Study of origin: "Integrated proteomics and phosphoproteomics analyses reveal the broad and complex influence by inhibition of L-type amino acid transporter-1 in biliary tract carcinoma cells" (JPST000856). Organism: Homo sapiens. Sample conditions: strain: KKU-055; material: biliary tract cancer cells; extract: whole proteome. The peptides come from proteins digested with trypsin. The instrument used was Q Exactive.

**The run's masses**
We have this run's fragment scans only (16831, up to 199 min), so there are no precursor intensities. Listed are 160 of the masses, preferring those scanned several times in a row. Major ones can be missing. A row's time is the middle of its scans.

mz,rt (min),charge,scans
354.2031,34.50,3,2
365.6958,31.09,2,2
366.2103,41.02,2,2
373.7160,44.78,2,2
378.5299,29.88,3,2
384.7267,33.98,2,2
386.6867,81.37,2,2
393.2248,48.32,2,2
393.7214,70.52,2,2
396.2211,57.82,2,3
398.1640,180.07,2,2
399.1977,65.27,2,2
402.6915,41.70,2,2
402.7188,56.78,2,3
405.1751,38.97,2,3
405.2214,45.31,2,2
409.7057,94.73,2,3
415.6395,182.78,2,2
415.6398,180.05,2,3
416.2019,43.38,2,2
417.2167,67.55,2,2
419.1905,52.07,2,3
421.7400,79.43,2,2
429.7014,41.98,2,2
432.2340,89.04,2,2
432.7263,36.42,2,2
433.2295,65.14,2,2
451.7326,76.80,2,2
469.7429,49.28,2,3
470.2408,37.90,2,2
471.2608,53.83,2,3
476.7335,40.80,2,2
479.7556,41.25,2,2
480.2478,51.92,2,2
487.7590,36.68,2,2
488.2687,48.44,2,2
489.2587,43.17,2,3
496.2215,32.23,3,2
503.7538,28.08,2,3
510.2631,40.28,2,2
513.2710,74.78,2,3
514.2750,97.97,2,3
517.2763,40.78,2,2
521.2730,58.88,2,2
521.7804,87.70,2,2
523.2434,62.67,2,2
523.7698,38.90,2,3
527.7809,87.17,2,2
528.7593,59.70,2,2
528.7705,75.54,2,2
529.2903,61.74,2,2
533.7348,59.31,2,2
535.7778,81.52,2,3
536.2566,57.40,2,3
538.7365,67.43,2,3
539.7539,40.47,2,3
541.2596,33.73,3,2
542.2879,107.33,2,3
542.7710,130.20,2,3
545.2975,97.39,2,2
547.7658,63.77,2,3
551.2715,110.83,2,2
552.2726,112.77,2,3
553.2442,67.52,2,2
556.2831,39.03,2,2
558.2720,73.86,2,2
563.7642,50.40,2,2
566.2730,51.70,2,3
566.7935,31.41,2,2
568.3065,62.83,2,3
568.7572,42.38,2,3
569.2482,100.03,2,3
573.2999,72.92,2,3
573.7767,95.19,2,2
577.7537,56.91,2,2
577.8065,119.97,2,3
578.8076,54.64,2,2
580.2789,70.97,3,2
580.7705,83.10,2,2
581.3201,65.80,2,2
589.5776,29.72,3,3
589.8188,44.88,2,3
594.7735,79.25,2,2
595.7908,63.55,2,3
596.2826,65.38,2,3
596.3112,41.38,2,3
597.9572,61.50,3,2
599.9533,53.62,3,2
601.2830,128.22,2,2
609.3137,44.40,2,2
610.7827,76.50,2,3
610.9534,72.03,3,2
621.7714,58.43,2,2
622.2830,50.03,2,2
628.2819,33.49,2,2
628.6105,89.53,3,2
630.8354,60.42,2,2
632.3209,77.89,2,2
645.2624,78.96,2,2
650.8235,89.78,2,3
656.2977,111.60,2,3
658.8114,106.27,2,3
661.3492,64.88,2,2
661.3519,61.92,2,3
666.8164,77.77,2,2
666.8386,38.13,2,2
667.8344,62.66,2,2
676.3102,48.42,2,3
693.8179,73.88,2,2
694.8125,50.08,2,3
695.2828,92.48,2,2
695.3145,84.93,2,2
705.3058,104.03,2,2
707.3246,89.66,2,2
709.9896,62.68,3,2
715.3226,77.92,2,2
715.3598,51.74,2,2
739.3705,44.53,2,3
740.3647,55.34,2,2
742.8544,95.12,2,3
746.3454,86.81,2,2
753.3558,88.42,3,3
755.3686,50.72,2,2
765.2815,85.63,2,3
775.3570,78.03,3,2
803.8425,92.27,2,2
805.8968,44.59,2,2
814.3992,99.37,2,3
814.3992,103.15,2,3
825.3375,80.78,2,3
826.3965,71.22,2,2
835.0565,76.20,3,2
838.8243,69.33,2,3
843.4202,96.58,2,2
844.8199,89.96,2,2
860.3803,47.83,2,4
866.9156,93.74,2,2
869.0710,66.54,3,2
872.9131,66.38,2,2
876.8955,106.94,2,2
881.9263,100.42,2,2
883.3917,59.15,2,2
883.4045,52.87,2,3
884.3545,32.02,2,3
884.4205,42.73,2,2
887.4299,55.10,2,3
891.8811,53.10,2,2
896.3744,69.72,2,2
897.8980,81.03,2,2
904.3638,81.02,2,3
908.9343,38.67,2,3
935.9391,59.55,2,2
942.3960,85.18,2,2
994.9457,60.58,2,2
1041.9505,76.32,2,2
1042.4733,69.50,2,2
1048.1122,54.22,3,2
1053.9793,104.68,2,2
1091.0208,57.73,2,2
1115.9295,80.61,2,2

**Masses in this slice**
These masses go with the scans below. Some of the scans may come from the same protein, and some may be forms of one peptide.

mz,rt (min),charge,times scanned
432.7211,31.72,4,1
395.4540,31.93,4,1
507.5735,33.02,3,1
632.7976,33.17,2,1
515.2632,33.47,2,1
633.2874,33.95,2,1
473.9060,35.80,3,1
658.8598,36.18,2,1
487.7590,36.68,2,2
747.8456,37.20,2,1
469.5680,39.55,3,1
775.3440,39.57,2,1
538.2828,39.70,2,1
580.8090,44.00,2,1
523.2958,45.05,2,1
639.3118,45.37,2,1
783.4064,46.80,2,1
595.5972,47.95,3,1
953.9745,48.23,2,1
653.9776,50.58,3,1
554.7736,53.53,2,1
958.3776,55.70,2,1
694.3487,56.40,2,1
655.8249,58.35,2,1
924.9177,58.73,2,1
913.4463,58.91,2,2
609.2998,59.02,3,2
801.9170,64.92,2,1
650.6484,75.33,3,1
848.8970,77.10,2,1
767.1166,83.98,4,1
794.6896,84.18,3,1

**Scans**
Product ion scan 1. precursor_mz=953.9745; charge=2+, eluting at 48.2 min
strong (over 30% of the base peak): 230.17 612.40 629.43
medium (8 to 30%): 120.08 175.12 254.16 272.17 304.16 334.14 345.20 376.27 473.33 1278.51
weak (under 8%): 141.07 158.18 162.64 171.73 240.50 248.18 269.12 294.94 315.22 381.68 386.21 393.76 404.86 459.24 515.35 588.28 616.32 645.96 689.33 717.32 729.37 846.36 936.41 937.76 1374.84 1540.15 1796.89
Match: [+229.1629]-DNEEETTDDPRK[+229.1629] (0.99)
Protein: Cell division cycle 5-like protein (CDC5L, Q99459)
Fragment assignments: y3 = 629.43, y3-NH3 = 612.40, tag ion = 230.17, y1 = 376.27, b9 = 1278.51, internal PR = 254.16, b1 = 345.20, b3 = 588.28, b4 = 717.32, a4 = 689.33, b2 = 459.24, b5 = 846.36, y2-NH3 = 515.35

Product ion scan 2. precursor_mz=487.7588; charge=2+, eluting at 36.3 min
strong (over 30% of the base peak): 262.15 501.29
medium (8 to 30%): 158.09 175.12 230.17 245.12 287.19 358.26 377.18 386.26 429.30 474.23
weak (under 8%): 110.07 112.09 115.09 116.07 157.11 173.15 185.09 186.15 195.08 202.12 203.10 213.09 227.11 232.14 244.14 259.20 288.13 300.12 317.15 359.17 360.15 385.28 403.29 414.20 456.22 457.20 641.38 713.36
Match: [+229.1629]-GVDPN[+0.9840]SR (0.99)
Protein: Jupiter microtubule associated homolog 1 (JPT1, Q9UK76)
Fragment assignments: y2 = 262.15, b3 = 501.29, y4 = 474.23, y1 = 175.12, a2 = 358.26, b1 = 287.19, tag ion = 230.17, b2 = 386.26, y1-NH3 = 158.09, y3 = 377.18, y2-NH3 = 245.12, b5 = 713.36, y2-H2O = 244.14, y4-H2O = 456.22, a1 = 259.20, internal DP = 213.09, y4-NH3 = 457.20, imm. R-NH3 = 112.09, y3-NH3 = 360.15, y1-H2O = 157.11, y3-H2O = 359.17, internal PN[+0.9840]S = 300.12, internal DP-CO = 185.09

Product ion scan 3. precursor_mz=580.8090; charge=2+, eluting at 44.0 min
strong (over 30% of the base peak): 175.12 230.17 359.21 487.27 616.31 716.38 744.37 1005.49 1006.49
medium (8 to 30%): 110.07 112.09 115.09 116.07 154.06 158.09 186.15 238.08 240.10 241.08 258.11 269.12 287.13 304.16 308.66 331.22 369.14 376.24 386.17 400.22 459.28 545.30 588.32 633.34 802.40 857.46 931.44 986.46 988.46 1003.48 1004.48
Match: [+229.1629]-EQEQLER (0.99)
Protein: Protein enabled homolog (ENAH, Q8N8S7) (or a close relative)
Fragment assignments: y1 = 175.12, b4 = 744.37, b3 = 616.31, tag ion = 230.17, b2 = 487.27, b1 = 359.21, a4 = 716.38, y6 = 802.40, a3 = 588.32, y1-NH3 = 158.09, internal QE = 258.11, y4 = 545.30, a1 = 331.22, internal QE-H2O = 240.10, y2-NH3 = 287.13, b5 = 857.46, a2 = 459.28, y2 = 304.16, imm. R-NH3 = 112.09, y3-NH3 = 400.22, internal QEQ = 386.17

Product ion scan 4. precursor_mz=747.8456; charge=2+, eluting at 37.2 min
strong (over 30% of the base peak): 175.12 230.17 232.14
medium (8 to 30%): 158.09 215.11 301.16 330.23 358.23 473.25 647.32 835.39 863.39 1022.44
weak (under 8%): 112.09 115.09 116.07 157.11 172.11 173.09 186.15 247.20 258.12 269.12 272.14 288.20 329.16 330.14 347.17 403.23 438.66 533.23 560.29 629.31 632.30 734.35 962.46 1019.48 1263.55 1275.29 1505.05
Match: [+229.1629]-QDSSSEVGEN[+0.9840]GR (0.99)
Protein: Ubiquitin carboxyl-terminal hydrolase 24 (USP24, Q9UPU5)
Fragment assignments: y2 = 232.14, tag ion = 230.17, y1 = 175.12, b2 = 473.25, b6 = 863.39, y1-NH3 = 158.09, a6 = 835.39, b4 = 647.32, b1 = 358.23, a1 = 330.23, y2-NH3 = 215.11, y10 = 1022.44, y3 = 347.17, b7 = 962.46, b5 = 734.35, y3-NH3 = 330.14, y3-H2O = 329.16, imm. R-NH3 = 112.09, y5 = 533.23, b8 = 1019.48, b3 = 560.29, y6 = 632.30, y1-H2O = 157.11, b10 = 1263.55, b4-H2O = 629.31

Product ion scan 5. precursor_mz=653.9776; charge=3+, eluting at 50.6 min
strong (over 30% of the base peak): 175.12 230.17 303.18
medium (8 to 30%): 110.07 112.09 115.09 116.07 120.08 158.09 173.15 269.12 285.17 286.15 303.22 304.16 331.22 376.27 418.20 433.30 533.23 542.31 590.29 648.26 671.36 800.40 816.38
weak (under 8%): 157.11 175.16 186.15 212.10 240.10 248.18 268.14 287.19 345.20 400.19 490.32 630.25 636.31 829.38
Match: [+229.1629]-TPNEEIDRQN[+0.9840]DDQR (0.75); [+229.1629]-TPNEEIDRQ[+0.9840]NDDQR (0.20)
Protein: Dedicator of cytokinesis protein 7 (DOCK7, Q96N67)
Fragment assignments for the leading candidate: y2 = 303.18, tag ion = 230.17, y1 = 175.12, b1 = 331.22, y1-NH3 = 158.09, y2-NH3 = 286.15, imm. R-NH3 = 112.09, b5 = 800.40, a1 = 303.22, b3 = 542.31, y3 = 418.20, y4 = 533.23, b4 = 671.36, y2-H2O = 285.17, y5 = 648.26, internal PN = 212.10, b12^2 = 829.38, y1-H2O = 157.11, y5-H2O = 630.25, y3-H2O = 400.19

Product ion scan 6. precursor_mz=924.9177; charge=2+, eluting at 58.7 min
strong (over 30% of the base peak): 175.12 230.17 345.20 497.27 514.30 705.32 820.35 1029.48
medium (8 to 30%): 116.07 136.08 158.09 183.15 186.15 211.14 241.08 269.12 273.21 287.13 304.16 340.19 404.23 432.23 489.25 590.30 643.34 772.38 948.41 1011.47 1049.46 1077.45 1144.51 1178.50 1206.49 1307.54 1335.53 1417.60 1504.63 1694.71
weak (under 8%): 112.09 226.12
Match: [+229.1629]-DSGTDDQEEEPLER (0.99)
Protein: Ribonuclease H2 subunit C (RNASEH2C, Q8TDP1)
Fragment assignments: y4 = 514.30, y1 = 175.12, b6 = 820.35, b5 = 705.32, b1 = 345.20, tag ion = 230.17, y8 = 1029.48, y4-NH3 = 497.27, internal PL-CO = 183.15, y9 = 1144.51, y5 = 643.34, b9 = 1206.49, b8 = 1077.45, b7 = 948.41, y13 = 1504.63, b2 = 432.23, y6 = 772.38, internal PL = 211.14, b3 = 489.25, y1-NH3 = 158.09, internal EPL = 340.19, b10 = 1335.53, a2 = 404.23, y2-NH3 = 287.13, b4 = 590.30, y8-H2O = 1011.47, y2 = 304.16, a10 = 1307.54, a8 = 1049.46, a9 = 1178.50, y12 = 1417.60, imm. R-NH3 = 112.09

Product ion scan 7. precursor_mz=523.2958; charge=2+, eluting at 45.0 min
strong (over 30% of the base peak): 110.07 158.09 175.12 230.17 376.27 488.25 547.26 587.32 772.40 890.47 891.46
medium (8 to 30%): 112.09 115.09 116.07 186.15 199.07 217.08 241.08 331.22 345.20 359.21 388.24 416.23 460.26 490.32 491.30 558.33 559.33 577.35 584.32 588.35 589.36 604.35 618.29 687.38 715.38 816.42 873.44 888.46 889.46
Match: [+229.1629]-EEVQGVR (0.98)
Protein: ATP-dependent RNA helicase DHX33 (DHX33, Q9H6R0)
Fragment assignments: tag ion = 230.17, y1 = 175.12, b2 = 488.25, b5 = 772.40, y1-NH3 = 158.09, b3 = 587.32, b4 = 715.38, y5 = 558.33, y6 = 687.38, b1 = 359.21, imm. R-NH3 = 112.09, a2 = 460.26, a3 = 559.33, a1 = 331.22

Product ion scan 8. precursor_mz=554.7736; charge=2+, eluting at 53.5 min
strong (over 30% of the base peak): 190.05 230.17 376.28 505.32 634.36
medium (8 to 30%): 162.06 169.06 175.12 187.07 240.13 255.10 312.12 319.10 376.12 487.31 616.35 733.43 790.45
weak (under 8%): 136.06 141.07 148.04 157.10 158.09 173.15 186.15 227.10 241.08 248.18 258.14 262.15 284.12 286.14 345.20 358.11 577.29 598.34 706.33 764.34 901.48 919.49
Match: [+42.0106]-M[+15.9949]EGVEEK[+229.1629] (0.99)
Protein: Large ribosomal subunit protein uL30 (RPL7, P18124)
Fragment assignments: b1 = 190.05, y1 = 376.28, y3 = 634.36, tag ion = 230.17, y2 = 505.32, y3-H2O = 616.35, b3 = 376.12, b2 = 319.10, b2-CH4SO = 255.10, internal EG = 187.07, a1 = 162.06, b3-CH4SO = 312.12, y5 = 790.45, internal EG-H2O = 169.06, y2-H2O = 487.31, y4 = 733.43, y6 = 919.49, internal EGV = 286.14, y6-H2O = 901.48, b3-H2O = 358.11, internal GV = 157.10

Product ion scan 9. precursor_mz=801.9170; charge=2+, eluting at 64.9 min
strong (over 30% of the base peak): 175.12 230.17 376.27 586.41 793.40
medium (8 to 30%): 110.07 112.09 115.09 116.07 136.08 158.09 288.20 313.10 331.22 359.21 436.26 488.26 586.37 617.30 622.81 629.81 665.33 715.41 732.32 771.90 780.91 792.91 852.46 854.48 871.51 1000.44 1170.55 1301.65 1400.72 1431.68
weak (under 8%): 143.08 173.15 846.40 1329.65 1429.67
Match: [+229.1629]-EEEDREVAAAVR (0.99)
Protein: E3 ubiquitin-protein ligase ZNF598 (ZNF598, Q86UK7)
Fragment assignments: y1 = 175.12, tag ion = 230.17, prec-NH3^2 = 793.40, y1-NH3 = 158.09, b4 = 732.32, b6-NH3 = 1000.44, y8^2 = 436.26, b10^2 = 665.33, imm. R-NH3 = 112.09, a1 = 331.22, b2 = 488.26, y7 = 715.41, b1 = 359.21, y6 = 586.37, b9^2 = 629.81, y11^2 = 622.81, b3 = 617.30, prec-H2O^2 = 792.91, a10 = 1301.65, y8-NH3 = 854.48, internal AA-CO = 115.09, y8 = 871.51, b8-NH3 = 1170.55, b10 = 1329.65, internal AA = 143.08

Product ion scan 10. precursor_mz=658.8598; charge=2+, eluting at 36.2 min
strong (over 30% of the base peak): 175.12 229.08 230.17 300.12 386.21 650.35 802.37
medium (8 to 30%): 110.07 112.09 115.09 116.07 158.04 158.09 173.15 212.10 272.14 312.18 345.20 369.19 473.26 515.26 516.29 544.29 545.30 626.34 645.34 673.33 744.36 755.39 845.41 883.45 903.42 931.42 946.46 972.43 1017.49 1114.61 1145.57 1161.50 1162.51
Match: [+229.1629]-ERQEQLER (0.60)
Protein: Protein enabled homolog (ENAH, Q8N8S7), if the peptide is right
Fragment assignments: y1 = 175.12, prec-NH3^2 = 650.35, tag ion = 230.17, y1-NH3 = 158.09, b5-NH3 = 883.45, b4-NH3 = 755.39, imm. R-NH3 = 112.09, b3-NH3 = 626.34, y4 = 545.30
Another precursor seems to contribute: [+229.1629]-DQAEEEPNR/2 at m/z 658.82, with y3 = 386.21, b2 = 473.26, y4 = 515.26, b3 = 544.29, b4 = 673.33, b5 = 802.37, b6 = 931.42, y8 = 972.43

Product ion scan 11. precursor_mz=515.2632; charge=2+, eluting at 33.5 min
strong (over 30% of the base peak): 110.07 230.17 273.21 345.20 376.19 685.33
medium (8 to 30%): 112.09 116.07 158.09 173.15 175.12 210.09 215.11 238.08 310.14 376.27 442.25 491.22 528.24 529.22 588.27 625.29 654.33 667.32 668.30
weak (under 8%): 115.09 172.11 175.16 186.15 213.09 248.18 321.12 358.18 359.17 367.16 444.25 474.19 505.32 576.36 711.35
Match: [+229.1629]-DPPDGSGR (0.99)
Protein: CDKN2AIP N-terminal-like protein (CDKN2AIPNL, Q96HQ2)
Fragment assignments: y7 = 685.33, y4 = 376.19, b1 = 345.20, tag ion = 230.17, y1 = 175.12, y1-NH3 = 158.09, b2 = 442.25, b4 = 654.33, y7-H2O = 667.32, y7-NH3 = 668.30, y6 = 588.27, y5 = 491.22, internal PPD = 310.14, y2-NH3 = 215.11, imm. R-NH3 = 112.09, internal PD = 213.09, y4-H2O = 358.18, y5-NH3 = 474.19, y4-NH3 = 359.17, internal PPDG = 367.16, b5 = 711.35

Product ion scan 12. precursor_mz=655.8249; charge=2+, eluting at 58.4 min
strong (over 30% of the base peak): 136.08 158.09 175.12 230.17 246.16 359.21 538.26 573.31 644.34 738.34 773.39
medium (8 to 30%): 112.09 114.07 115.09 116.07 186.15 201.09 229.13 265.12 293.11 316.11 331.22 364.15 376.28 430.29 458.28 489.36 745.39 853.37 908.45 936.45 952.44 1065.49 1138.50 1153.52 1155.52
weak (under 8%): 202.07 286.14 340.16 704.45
Match: [+229.1629]-EVDAEYEAR (0.99)
Protein: ADP-ribosylation factor GTPase-activating protein 2 (ARFGAP2, Q8N6H7)
Fragment assignments: b3 = 573.31, b5 = 773.39, y2 = 246.16, y1 = 175.12, y6 = 738.34, imm. Y = 136.08, tag ion = 230.17, b1 = 359.21, b4 = 644.34, y1-NH3 = 158.09, y4 = 538.26, a1 = 331.22, b6 = 936.45, a5 = 745.39, y2-NH3 = 229.13, y8 = 952.44, internal EY = 293.11, b2 = 458.28, internal DAE = 316.11, internal EY-CO = 265.12, b7 = 1065.49, imm. R-NH3 = 112.09, internal AE = 201.09, a6 = 908.45, a2 = 430.29, y7 = 853.37, internal AEY = 364.15, internal VDA = 286.14

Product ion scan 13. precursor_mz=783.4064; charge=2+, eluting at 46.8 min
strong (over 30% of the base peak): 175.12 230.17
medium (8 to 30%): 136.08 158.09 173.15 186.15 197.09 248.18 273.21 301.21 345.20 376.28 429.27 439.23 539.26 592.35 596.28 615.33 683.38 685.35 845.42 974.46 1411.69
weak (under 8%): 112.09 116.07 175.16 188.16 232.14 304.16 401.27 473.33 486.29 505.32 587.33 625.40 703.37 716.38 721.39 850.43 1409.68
Match: [+229.1629]-AQGETEESEK[+229.1629] (0.99)
Protein: Mediator of RNA polymerase II transcription subunit 1 (MED1, Q15648)
Fragment assignments: tag ion = 230.17, y1 = 376.28, b1 = 301.21, a1 = 273.21, b2 = 429.27, b4 = 615.33, y3 = 592.35, b7 = 974.46, b6 = 845.42, b3 = 486.29, a4 = 587.33, y2 = 505.32, y4 = 721.39, b5 = 716.38, y5 = 850.43, a2 = 401.27

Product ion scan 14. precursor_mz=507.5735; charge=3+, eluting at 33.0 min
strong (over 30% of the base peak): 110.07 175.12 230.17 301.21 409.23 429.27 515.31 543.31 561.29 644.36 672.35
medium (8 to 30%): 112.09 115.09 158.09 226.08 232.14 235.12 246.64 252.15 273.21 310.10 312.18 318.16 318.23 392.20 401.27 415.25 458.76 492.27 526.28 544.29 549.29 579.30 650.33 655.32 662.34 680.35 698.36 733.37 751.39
Match: [+229.1629]-AQNEATST[+79.9663]PHR (0.98)
Protein: Origin recognition complex subunit 1 (ORC1, Q13415)
Fragment assignments: b3 = 543.31, b2 = 429.27, y1 = 175.12, b1 = 301.21, y3 = 409.23, b4 = 672.35, tag ion = 230.17, imm. H = 110.07, a3 = 515.31, a4 = 644.36, y4-H3PO4 = 492.27, internal PH = 235.12, a1 = 273.21, imm. R-NH3 = 112.09, a2 = 401.27, y1-NH3 = 158.09, y3-NH3 = 392.20, y6-H3PO4 = 680.35, y2 = 312.18, b3-NH3 = 526.28, y5-H3PO4 = 579.30, y4-H3PO4^2 = 246.64, b4-NH3 = 655.32, y7-H3PO4 = 751.39

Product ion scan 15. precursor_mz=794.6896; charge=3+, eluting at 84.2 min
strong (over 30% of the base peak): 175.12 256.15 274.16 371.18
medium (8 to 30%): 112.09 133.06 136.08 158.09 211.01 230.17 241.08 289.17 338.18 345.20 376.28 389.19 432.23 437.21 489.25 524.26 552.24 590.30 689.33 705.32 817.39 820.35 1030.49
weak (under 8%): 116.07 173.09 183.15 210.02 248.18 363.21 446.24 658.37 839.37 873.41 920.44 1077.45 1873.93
Compared with scan 6, this peptide measures about 533.23 Da heavier. Shared peaks include that scan's b1, b2, b3, b4, b5, b6, b8 and y1.
Match: [+229.1629]-DSGTDDQEEEPLERDFDR (0.99)
Protein: Ribonuclease H2 subunit C (RNASEH2C, Q8TDP1)
Fragment assignments: y1 = 175.12, y3 = 437.21, b6 = 820.35, tag ion = 230.17, b5 = 705.32, y8^2 = 524.26, b1 = 345.20, y1-NH3 = 158.09, imm. R-NH3 = 112.09, b3 = 489.25, y4 = 552.24, y8-NH3 = 1030.49, b4 = 590.30, b2 = 432.23, y13^2 = 839.37, b8 = 1077.45

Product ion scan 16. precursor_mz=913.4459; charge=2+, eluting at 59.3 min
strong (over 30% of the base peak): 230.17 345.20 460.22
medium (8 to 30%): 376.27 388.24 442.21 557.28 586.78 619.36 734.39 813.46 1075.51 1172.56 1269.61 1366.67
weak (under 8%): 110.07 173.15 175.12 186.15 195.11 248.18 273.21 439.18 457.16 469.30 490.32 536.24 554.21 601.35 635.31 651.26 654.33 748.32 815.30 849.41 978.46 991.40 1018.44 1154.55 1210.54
Match: [+229.1629]-DDPPPPEDDENK[+229.1629] (0.99)
Protein: S-phase kinase-associated protein 1 (SKP1, P63208)
Fragment assignments: b2 = 460.22, tag ion = 230.17, b1 = 345.20, y8 = 1172.56, y3 = 619.36, y1 = 376.27, y9 = 1269.61, y7 = 1075.51, b2-H2O = 442.21, b3 = 557.28, y4 = 734.39, y8^2 = 586.78, y10 = 1366.67, y2 = 490.32, internal PPEDD = 554.21, y5 = 849.41, b4 = 654.33, internal PP = 195.11, y3-H2O = 601.35, internal PPED = 439.18, y9^2 = 635.31, y8-H2O = 1154.55, internal PPPED = 536.24, internal PPPEDD = 651.26, y6 = 978.46, internal PEDD = 457.16

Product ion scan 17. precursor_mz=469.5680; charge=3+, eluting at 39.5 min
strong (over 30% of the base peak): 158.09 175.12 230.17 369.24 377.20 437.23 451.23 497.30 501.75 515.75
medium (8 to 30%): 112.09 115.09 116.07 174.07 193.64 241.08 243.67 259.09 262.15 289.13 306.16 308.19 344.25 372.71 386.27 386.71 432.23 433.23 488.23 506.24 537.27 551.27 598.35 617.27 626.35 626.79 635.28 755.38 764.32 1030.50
Match: [+229.1629]-RQEEEEAMR (0.99)
Protein: YTH domain-containing family protein 3 (YTHDF3, Q7Z739)
Fragment assignments: y1 = 175.12, b6^2 = 515.75, b5^2 = 451.23, y3 = 377.20, y1-NH3 = 158.09, b2-NH3 = 497.30, tag ion = 230.17, y4 = 506.24, internal EE-H2O = 241.08, imm. R-NH3 = 112.09, b3-NH3 = 626.35, y5 = 635.28, b4^2 = 386.71, y2-NH3 = 289.13, b1 = 386.27, b7^2 = 551.27, y6 = 764.32, internal EE = 259.09, b4-NH3 = 755.38, y4-H2O = 488.23, y2 = 306.16, y5-H2O = 617.27, b1^2 = 193.64, b6 = 1030.50

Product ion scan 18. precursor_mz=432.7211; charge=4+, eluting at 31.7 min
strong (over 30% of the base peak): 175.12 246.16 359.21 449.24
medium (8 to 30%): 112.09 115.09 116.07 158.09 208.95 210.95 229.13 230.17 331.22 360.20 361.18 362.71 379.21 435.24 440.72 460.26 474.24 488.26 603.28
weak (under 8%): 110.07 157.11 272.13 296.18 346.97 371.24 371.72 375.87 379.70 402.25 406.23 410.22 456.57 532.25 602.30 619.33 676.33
Match: [+229.1629]-EENRRPPSGDN[+0.9840]AR (0.90)
Protein: Elongin-A (ELOA, Q14241)
Fragment assignments: y2 = 246.16, y1 = 175.12, b5-NH3^2 = 449.24, b1 = 359.21, tag ion = 230.17, imm. R-NH3 = 112.09, y1-NH3 = 158.09, a1 = 331.22, b2 = 488.26, y3 = 361.18, a2 = 460.26, y2-NH3 = 229.13, b3 = 602.30, b10^3 = 456.57, y1-H2O = 157.11, b4^2 = 379.70

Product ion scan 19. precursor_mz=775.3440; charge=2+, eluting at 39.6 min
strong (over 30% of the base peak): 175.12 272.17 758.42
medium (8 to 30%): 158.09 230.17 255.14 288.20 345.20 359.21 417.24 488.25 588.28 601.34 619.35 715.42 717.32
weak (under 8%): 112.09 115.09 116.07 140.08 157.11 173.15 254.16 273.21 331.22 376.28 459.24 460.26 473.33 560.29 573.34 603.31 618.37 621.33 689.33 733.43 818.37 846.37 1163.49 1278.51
Relative to scan 1, this peptide measures about 357.26 Da lighter. The peaks in common include scan 1's b1, b2, b3, b4, b5 and b9. Shifted by that mass: that scan's y3 to 272.17 (y2 here).
Match: [+229.1629]-DNEEETTDDPR (0.98)
Protein: Cell division cycle 5-like protein (CDC5L, Q99459)
Fragment assignments: y2 = 272.17, y1 = 175.12, tag ion = 230.17, y2-NH3 = 255.14, b1 = 345.20, y1-NH3 = 158.09, b4 = 717.32, b3 = 588.28, a3 = 560.29, b5 = 846.37, a4 = 689.33, b9 = 1278.51, y2-H2O = 254.16, b2 = 459.24, imm. R-NH3 = 112.09, a5 = 818.37, b8 = 1163.49, y1-H2O = 157.11

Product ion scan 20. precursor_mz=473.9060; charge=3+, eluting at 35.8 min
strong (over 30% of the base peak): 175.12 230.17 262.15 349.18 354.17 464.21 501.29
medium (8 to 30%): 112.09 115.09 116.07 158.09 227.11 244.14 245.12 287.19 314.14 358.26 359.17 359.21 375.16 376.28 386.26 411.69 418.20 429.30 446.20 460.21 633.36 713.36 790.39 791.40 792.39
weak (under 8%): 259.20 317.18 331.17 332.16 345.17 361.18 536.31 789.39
Compared with scan 2, the neutral mass is about 445.19 Da heavier. Shared peaks include scan 2's b1, b2, b3, b5, y1 and y2.
Match: [+229.1629]-GVDPN[+0.9840]SRN[+0.9840]SSR (0.99)
Protein: Jupiter microtubule associated homolog 1 (JPT1, Q9UK76)
Fragment assignments: b3 = 501.29, y6^2 = 354.17, y1 = 175.12, y3 = 349.18, tag ion = 230.17, y2 = 262.15, y4 = 464.21, a2 = 358.26, b2 = 386.26, internal N[+0.9840]SR = 359.17, y1-NH3 = 158.09, b1 = 287.19, imm. R-NH3 = 112.09, y7^2 = 411.69, y8^2 = 460.21, b5 = 713.36, y4-H2O = 446.20, y2-H2O = 244.14, y2-NH3 = 245.12, y3-H2O = 331.17, y3-NH3 = 332.16, a1 = 259.20, y6-H2O^2 = 345.17

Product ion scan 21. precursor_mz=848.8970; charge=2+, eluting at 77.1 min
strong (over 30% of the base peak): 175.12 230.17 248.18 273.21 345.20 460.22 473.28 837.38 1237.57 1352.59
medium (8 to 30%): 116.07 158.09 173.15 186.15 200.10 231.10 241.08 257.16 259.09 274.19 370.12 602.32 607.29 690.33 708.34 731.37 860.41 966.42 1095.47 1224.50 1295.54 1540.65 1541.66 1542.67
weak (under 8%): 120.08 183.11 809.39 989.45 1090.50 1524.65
Match: [+229.1629]-N[+0.9840]DFTEEEEAQVR (0.99)
Protein: S-phase kinase-associated protein 1 (SKP1, P63208)
Fragment assignments: b1 = 345.20, y1 = 175.12, tag ion = 230.17, y11 = 1352.59, y4 = 473.28, b2 = 460.22, y10 = 1237.57, b5 = 837.38, b6 = 966.42, y5 = 602.32, b7 = 1095.47, y1-NH3 = 158.09, internal EE = 259.09, y6 = 731.37, y7 = 860.41, b4 = 708.34, b8 = 1224.50, internal EE-H2O = 241.08, b3 = 607.29, y2-NH3 = 257.16, b4-H2O = 690.33, internal AQ = 200.10, b9 = 1295.54, y2 = 274.19, internal TE = 231.10, y9 = 1090.50, a5 = 809.39, imm. F = 120.08, y8 = 989.45

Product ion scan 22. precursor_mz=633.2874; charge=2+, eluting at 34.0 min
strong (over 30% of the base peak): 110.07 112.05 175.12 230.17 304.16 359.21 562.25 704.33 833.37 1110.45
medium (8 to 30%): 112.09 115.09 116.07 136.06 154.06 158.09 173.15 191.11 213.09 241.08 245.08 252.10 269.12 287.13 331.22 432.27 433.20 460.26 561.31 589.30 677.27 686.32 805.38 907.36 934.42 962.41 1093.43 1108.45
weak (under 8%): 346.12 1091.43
Match: [+229.1629]-ETEDEEER (0.99)
Protein: Translational activator of cytochrome c oxidase 1 (TACO1, Q9BSH4)
Fragment assignments: y1 = 175.12, b4 = 704.33, y2 = 304.16, tag ion = 230.17, y4 = 562.25, b5 = 833.37, b1 = 359.21, y1-NH3 = 158.09, b6 = 962.41, a6 = 934.42, a1 = 331.22, b3 = 589.30, y3 = 433.20, y7 = 907.36, a5 = 805.38, y5 = 677.27, imm. R-NH3 = 112.09, a3 = 561.31, b4-H2O = 686.32, y2-NH3 = 287.13, b2 = 460.26, a2 = 432.27, internal ED = 245.08, internal TED = 346.12

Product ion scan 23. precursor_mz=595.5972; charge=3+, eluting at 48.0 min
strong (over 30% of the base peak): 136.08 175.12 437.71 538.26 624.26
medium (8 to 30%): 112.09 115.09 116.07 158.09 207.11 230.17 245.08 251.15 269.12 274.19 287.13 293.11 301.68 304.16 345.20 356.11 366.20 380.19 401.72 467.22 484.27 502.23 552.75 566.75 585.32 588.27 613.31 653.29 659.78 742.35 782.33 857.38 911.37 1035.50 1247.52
Match: [+229.1629]-DREEDEEDAYER (0.99)
Protein: RNA-binding protein 25 (RBM25, P49756)
Fragment assignments: b8^2 = 624.26, imm. Y = 136.08, y1 = 175.12, y4 = 538.26, b5^2 = 437.71, y5 = 653.29, b3-NH3 = 613.31, y1-NH3 = 158.09, y7 = 911.37, b7^2 = 566.75, b5-NH3 = 857.38, b2-NH3 = 484.27, tag ion = 230.17, b1 = 345.20, imm. R-NH3 = 112.09, b4^2 = 380.19, b8 = 1247.52, b9^2 = 659.78, internal ED = 245.08, y6 = 782.33, b6^2 = 502.23, y3 = 467.22, y2 = 304.16, b2^2 = 251.15, y2-NH3 = 287.13, b4-NH3 = 742.35, internal YE = 293.11

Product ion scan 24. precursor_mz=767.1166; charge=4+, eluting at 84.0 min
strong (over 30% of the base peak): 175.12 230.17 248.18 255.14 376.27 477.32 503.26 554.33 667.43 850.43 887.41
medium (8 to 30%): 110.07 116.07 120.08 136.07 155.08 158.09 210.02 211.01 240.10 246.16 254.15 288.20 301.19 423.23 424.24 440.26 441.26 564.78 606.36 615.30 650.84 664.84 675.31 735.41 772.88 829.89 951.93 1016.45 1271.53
Match: [+229.1629]-ASN[+0.9840]GN[+0.9840]ARPETVTNDDEEALDEETK[+229.1629] (0.95)
Protein: RNA-binding protein 25 (RBM25, P49756)
Fragment assignments: y1 = 376.27, y2 = 477.32, tag ion = 230.17, y5 = 850.43, b3 = 503.26, b15^2 = 887.41, b5 = 675.31, y3 = 606.36, b11^2 = 664.84, b16^2 = 951.93, y4 = 735.41, b14^2 = 829.89, b17^2 = 1016.45, b9^2 = 564.78, b10^2 = 615.30

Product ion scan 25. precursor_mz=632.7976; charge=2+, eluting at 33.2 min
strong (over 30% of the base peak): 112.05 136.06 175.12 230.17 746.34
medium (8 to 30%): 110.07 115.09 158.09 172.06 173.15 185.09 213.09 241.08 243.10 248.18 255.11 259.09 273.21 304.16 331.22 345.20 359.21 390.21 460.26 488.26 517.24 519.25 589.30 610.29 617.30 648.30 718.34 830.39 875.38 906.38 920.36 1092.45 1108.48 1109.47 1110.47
Match: [+229.1629]-EEEEETNR (0.99)
Protein: Kinesin-like protein KIF20B (KIF20B, Q96Q89)
Fragment assignments: y1 = 175.12, tag ion = 230.17, b4 = 746.34, b5 = 875.38, b3 = 617.30, y1-NH3 = 158.09, b1 = 359.21, y3 = 390.21, b2 = 488.26, a4 = 718.34, y5 = 648.30, a1 = 331.22, y4 = 519.25, a2 = 460.26, a3 = 589.30, y7 = 906.38

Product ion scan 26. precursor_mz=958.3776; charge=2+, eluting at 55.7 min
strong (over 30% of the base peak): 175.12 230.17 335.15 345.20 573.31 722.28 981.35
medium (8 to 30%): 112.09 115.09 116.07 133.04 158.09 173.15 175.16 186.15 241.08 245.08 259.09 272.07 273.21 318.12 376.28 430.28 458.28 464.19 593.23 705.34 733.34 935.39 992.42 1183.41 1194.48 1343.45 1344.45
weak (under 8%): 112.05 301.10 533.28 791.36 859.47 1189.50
Match: [+229.1629]-DLDC[+57.0215]SDGSDEEEC[+57.0215]R (0.99)
Protein: CD320 antigen (CD320, Q9NPF0)
Fragment assignments: b1 = 345.20, tag ion = 230.17, b3 = 573.31, y2 = 335.15, y5 = 722.28, y1 = 175.12, y8 = 981.35, b6 = 935.39, imm. C(cam) = 133.04, y1-NH3 = 158.09, y2-NH3 = 318.12, y3 = 464.19, b2 = 458.28, y4 = 593.23, a4 = 705.34, b9 = 1194.48, internal DE = 245.08, a2 = 430.28, imm. R-NH3 = 112.09, b7 = 992.42, internal EE-H2O = 241.08, internal EE = 259.09, y10 = 1183.41, y11 iso1 = 1344.45, b4 = 733.34, y11 = 1343.45

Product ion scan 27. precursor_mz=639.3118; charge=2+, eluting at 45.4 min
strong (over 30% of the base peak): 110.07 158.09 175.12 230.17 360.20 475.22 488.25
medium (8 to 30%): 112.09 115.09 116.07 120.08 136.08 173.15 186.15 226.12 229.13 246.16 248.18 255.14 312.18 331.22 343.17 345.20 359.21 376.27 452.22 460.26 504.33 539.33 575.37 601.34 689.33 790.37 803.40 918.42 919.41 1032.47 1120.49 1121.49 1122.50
Match: [+229.1629]-EEISDDNAR (0.99)
Protein: Segment polarity protein dishevelled homolog DVL-2 (DVL2, O14641)
Fragment assignments: y1 = 175.12, tag ion = 230.17, y3 = 360.20, b2 = 488.25, y1-NH3 = 158.09, y4 = 475.22, b1 = 359.21, b6 = 918.42, b5 = 803.40, b3 = 601.34, a1 = 331.22, a2 = 460.26, imm. R-NH3 = 112.09, y3-NH3 = 343.17, b7 = 1032.47, y8 = 919.41, y7 = 790.37, y2-NH3 = 229.13, y2 = 246.16

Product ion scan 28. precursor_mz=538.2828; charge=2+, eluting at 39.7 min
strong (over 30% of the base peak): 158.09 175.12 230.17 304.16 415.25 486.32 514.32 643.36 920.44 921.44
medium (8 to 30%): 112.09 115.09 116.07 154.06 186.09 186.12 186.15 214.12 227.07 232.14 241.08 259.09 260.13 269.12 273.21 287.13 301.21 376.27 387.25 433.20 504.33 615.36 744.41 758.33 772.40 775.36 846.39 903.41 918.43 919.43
Match: [+229.1629]-ANVEEER (0.99)
Protein: Large ribosomal subunit protein mL38 (MRPL38, Q96DV4)
Fragment assignments: y1 = 175.12, b2 = 415.25, y2 = 304.16, tag ion = 230.17, b4 = 643.36, b3 = 514.32, a3 = 486.32, y1-NH3 = 158.09, b1 = 301.21, b5 = 772.40, a1 = 273.21, y3 = 433.20, a4 = 615.36, imm. R-NH3 = 112.09, internal EE-H2O = 241.08, a5 = 744.41, y2-NH3 = 287.13, internal NV-CO = 186.12, y6-NH3 = 758.33, internal NV = 214.12, a2 = 387.25, y6 = 775.36, internal EE = 259.09

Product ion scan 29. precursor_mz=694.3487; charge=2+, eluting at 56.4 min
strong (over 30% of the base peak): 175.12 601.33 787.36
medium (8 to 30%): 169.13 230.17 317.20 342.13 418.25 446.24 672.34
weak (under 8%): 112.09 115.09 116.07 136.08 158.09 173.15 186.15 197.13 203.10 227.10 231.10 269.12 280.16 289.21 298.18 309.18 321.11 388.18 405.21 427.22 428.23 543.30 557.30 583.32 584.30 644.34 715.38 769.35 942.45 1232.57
Match: [+229.1629]-SEPEDPVTER (0.99)
Protein: Chitobiosyldiphosphodolichol beta-mannosyltransferase (ALG1, Q9BT22)
Fragment assignments: y5 = 601.33, b5 = 787.36, y1 = 175.12, b2 = 446.24, tag ion = 230.17, a2 = 418.25, b1 = 317.20, internal PV-CO = 169.13, b4 = 672.34, internal PED = 342.13, internal TE = 231.10, y3-NH3 = 388.18, y5-NH3 = 584.30, y8 = 942.45, y1-NH3 = 158.09, a1 = 289.21, internal PV = 197.13, internal PVT = 298.18, a4 = 644.34, internal TE-CO = 203.10, b5-H2O = 769.35, y5-H2O = 583.32, internal PVT-H2O = 280.16, imm. R-NH3 = 112.09, b3 = 543.30, y3 = 405.21, b2-H2O = 428.23, internal PVTE = 427.22, internal EP = 227.10

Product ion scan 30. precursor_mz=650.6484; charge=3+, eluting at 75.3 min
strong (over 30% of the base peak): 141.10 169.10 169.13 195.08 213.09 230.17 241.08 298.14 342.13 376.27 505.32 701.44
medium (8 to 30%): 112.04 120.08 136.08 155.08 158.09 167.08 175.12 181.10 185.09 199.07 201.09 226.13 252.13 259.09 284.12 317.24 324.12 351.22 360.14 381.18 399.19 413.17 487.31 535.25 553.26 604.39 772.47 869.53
Match: [+42.0106]-SETAPAETAT[+79.9663]PAPVEK[+229.1629] (0.75); [+42.0106]-SETAPAET[+79.9663]ATPAPVEK[+229.1629] (0.20)
Protein: Histone H1.5 (H1-5, P16401)
Fragment assignments for the leading candidate: y4 = 701.44, b3-H2O = 342.13, y2 = 505.32, y1 = 376.27, tag ion = 230.17, internal AP = 169.10, b2-H2O = 241.08, internal PAE = 298.14, internal AP-CO = 141.10, y3 = 604.39, y6 = 869.53, b4-H2O = 413.17, b3 = 360.14, y4^2 = 351.22, internal ETAP = 399.19, b2 = 259.09, y5 = 772.47, internal AE = 201.09, y2-H2O = 487.31

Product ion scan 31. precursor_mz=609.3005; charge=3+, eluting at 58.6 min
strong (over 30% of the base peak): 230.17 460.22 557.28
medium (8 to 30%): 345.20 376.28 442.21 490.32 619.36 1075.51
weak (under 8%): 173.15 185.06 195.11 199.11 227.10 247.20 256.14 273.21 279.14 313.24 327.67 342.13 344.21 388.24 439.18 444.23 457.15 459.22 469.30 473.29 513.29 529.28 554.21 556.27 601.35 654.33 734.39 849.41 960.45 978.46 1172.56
Same neutral mass as scan 16, at another charge. Shared peaks include scan 16's y1, y2, y3, y4, y5, y6, y7 and y8.
Match: [+229.1629]-DDPPPPEDDENK[+229.1629] (0.99)
Protein: S-phase kinase-associated protein 1 (SKP1, P63208)
Fragment assignments: b3 = 557.28, b2 = 460.22, tag ion = 230.17, y2 = 490.32, b2-H2O = 442.21, y1 = 376.28, b1 = 345.20, y3 = 619.36, y7 = 1075.51, y5 = 849.41, y4 = 734.39, y3-H2O = 601.35, internal PPED = 439.18, internal PPEDD = 554.21, y2-NH3 = 473.29, internal PEDD = 457.15, b4 = 654.33, internal PE = 227.10, internal PED = 342.13, y6 = 978.46, internal PP = 195.11, y6-H2O = 960.45, y8 = 1172.56, internal PE-CO = 199.11, a3 = 529.28

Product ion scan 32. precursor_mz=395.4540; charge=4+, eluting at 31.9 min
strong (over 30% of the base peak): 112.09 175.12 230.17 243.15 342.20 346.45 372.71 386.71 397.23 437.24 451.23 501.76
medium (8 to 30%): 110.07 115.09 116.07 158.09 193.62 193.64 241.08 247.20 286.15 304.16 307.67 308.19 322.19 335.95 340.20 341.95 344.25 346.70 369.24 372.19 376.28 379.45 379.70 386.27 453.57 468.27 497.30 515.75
Relative to scan 17, this peptide measures about 172.10 Da heavier. Recurring here: that scan's b1, b1^2, b4^2, b5^2, b6^2 and y1.
Match: [+229.1629]-RQEEEEAM[+15.9949]RR (0.90)
Protein: YTH domain-containing family protein 3 (YTHDF3, Q7Z739)
Fragment assignments: y1 = 175.12, imm. R-NH3 = 112.09, tag ion = 230.17, b5^2 = 451.23, b4^2 = 386.71, b6^2 = 515.75, b3^2 = 322.19, prec-CH4SO^4 = 379.45, b1 = 386.27, y1-NH3 = 158.09, b1^2 = 193.64, b2-NH3 = 497.30, prec-CH4SO^4 iso1 = 379.70

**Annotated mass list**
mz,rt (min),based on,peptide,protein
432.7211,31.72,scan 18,[+229.1629]-EENRRPPSGDN[+0.9840]AR,ELOA
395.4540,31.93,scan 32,[+229.1629]-RQEEEEAM[+15.9949]RR,YTHDF3
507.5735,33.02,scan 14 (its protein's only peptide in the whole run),[+229.1629]-AQNEATST[+79.9663]PHR,ORC1 (rests on one peptide)
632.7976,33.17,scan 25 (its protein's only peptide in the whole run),[+229.1629]-EEEEETNR,KIF20B (rests on one peptide)
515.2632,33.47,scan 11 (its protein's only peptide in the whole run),[+229.1629]-DPPDGSGR,CDKN2AIPNL (rests on one peptide)
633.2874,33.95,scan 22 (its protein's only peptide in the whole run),[+229.1629]-ETEDEEER,TACO1 (rests on one peptide)
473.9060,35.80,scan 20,[+229.1629]-GVDPN[+0.9840]SRN[+0.9840]SSR,JPT1
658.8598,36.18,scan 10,[+229.1629]-ERQEQLER (uncertain),"ENAH, if the peptide is right"
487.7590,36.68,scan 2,[+229.1629]-GVDPN[+0.9840]SR,JPT1
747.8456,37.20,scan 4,[+229.1629]-QDSSSEVGEN[+0.9840]GR,USP24
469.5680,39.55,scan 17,[+229.1629]-RQEEEEAMR,YTHDF3
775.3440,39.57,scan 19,[+229.1629]-DNEEETTDDPR,CDC5L
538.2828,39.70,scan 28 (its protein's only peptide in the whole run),[+229.1629]-ANVEEER,MRPL38 (rests on one peptide)
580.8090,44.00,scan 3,[+229.1629]-EQEQLER,ENAH (or a close relative)
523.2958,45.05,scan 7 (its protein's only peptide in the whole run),[+229.1629]-EEVQGVR,DHX33 (rests on one peptide)
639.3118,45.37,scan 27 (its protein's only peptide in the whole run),[+229.1629]-EEISDDNAR,DVL2 (rests on one peptide)
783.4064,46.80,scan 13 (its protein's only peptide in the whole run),[+229.1629]-AQGETEESEK[+229.1629],MED1 (rests on one peptide)
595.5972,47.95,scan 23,[+229.1629]-DREEDEEDAYER,RBM25
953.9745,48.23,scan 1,[+229.1629]-DNEEETTDDPRK[+229.1629],CDC5L
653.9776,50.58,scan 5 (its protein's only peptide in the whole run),[+229.1629]-TPNEEIDRQN[+0.9840]DDQR (site uncertain),DOCK7 (rests on one peptide)
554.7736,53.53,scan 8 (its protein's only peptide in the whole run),[+42.0106]-M[+15.9949]EGVEEK[+229.1629],RPL7 (rests on one peptide)
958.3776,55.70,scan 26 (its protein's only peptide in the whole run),[+229.1629]-DLDC[+57.0215]SDGSDEEEC[+57.0215]R,CD320 (rests on one peptide)
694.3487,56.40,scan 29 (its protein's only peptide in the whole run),[+229.1629]-SEPEDPVTER,ALG1 (rests on one peptide)
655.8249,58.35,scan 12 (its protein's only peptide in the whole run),[+229.1629]-EVDAEYEAR,ARFGAP2 (rests on one peptide)
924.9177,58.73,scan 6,[+229.1629]-DSGTDDQEEEPLER,RNASEH2C
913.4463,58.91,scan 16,[+229.1629]-DDPPPPEDDENK[+229.1629],SKP1
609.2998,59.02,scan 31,[+229.1629]-DDPPPPEDDENK[+229.1629],SKP1
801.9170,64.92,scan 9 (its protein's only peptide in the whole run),[+229.1629]-EEEDREVAAAVR,ZNF598 (rests on one peptide)
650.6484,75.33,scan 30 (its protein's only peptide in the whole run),[+42.0106]-SETAPAETAT[+79.9663]PAPVEK[+229.1629] (site uncertain),H1-5 (rests on one peptide)
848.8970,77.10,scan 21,[+229.1629]-N[+0.9840]DFTEEEEAQVR,SKP1
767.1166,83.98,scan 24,[+229.1629]-ASN[+0.9840]GN[+0.9840]ARPETVTNDDEEALDEETK[+229.1629],RBM25
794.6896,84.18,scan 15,[+229.1629]-DSGTDDQEEEPLERDFDR,RNASEH2C

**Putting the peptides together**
- Scans 1 and 19: 2 peptides of Cell division cycle 5-like protein (CDC5L, Q99459). These scans cover residues 111-122 of its 802 residues.
- Scans 2 and 20: 2 peptides of Jupiter microtubule associated homolog 1 (JPT1, Q9UK76). These scans cover residues 9-19 of its 154 residues.
- Scans 6 and 15: 2 peptides of Ribonuclease H2 subunit C (RNASEH2C, Q8TDP1). These scans cover residues 101-118 of its 164 residues.
- Scans 16, 21 and 31: 2 peptides of S-phase kinase-associated protein 1 (SKP1, P63208). These scans cover residues 67-78 and 143-154 of its 163 residues.
- Scans 17 and 32: 2 peptides of YTH domain-containing family protein 3 (YTHDF3, Q7Z739). These scans cover residues 569-578 of its 585 residues.
- Scans 23 and 24: 2 peptides of RNA-binding protein 25 (RBM25, P49756). These scans cover residues 178-201 and 432-443 of its 843 residues.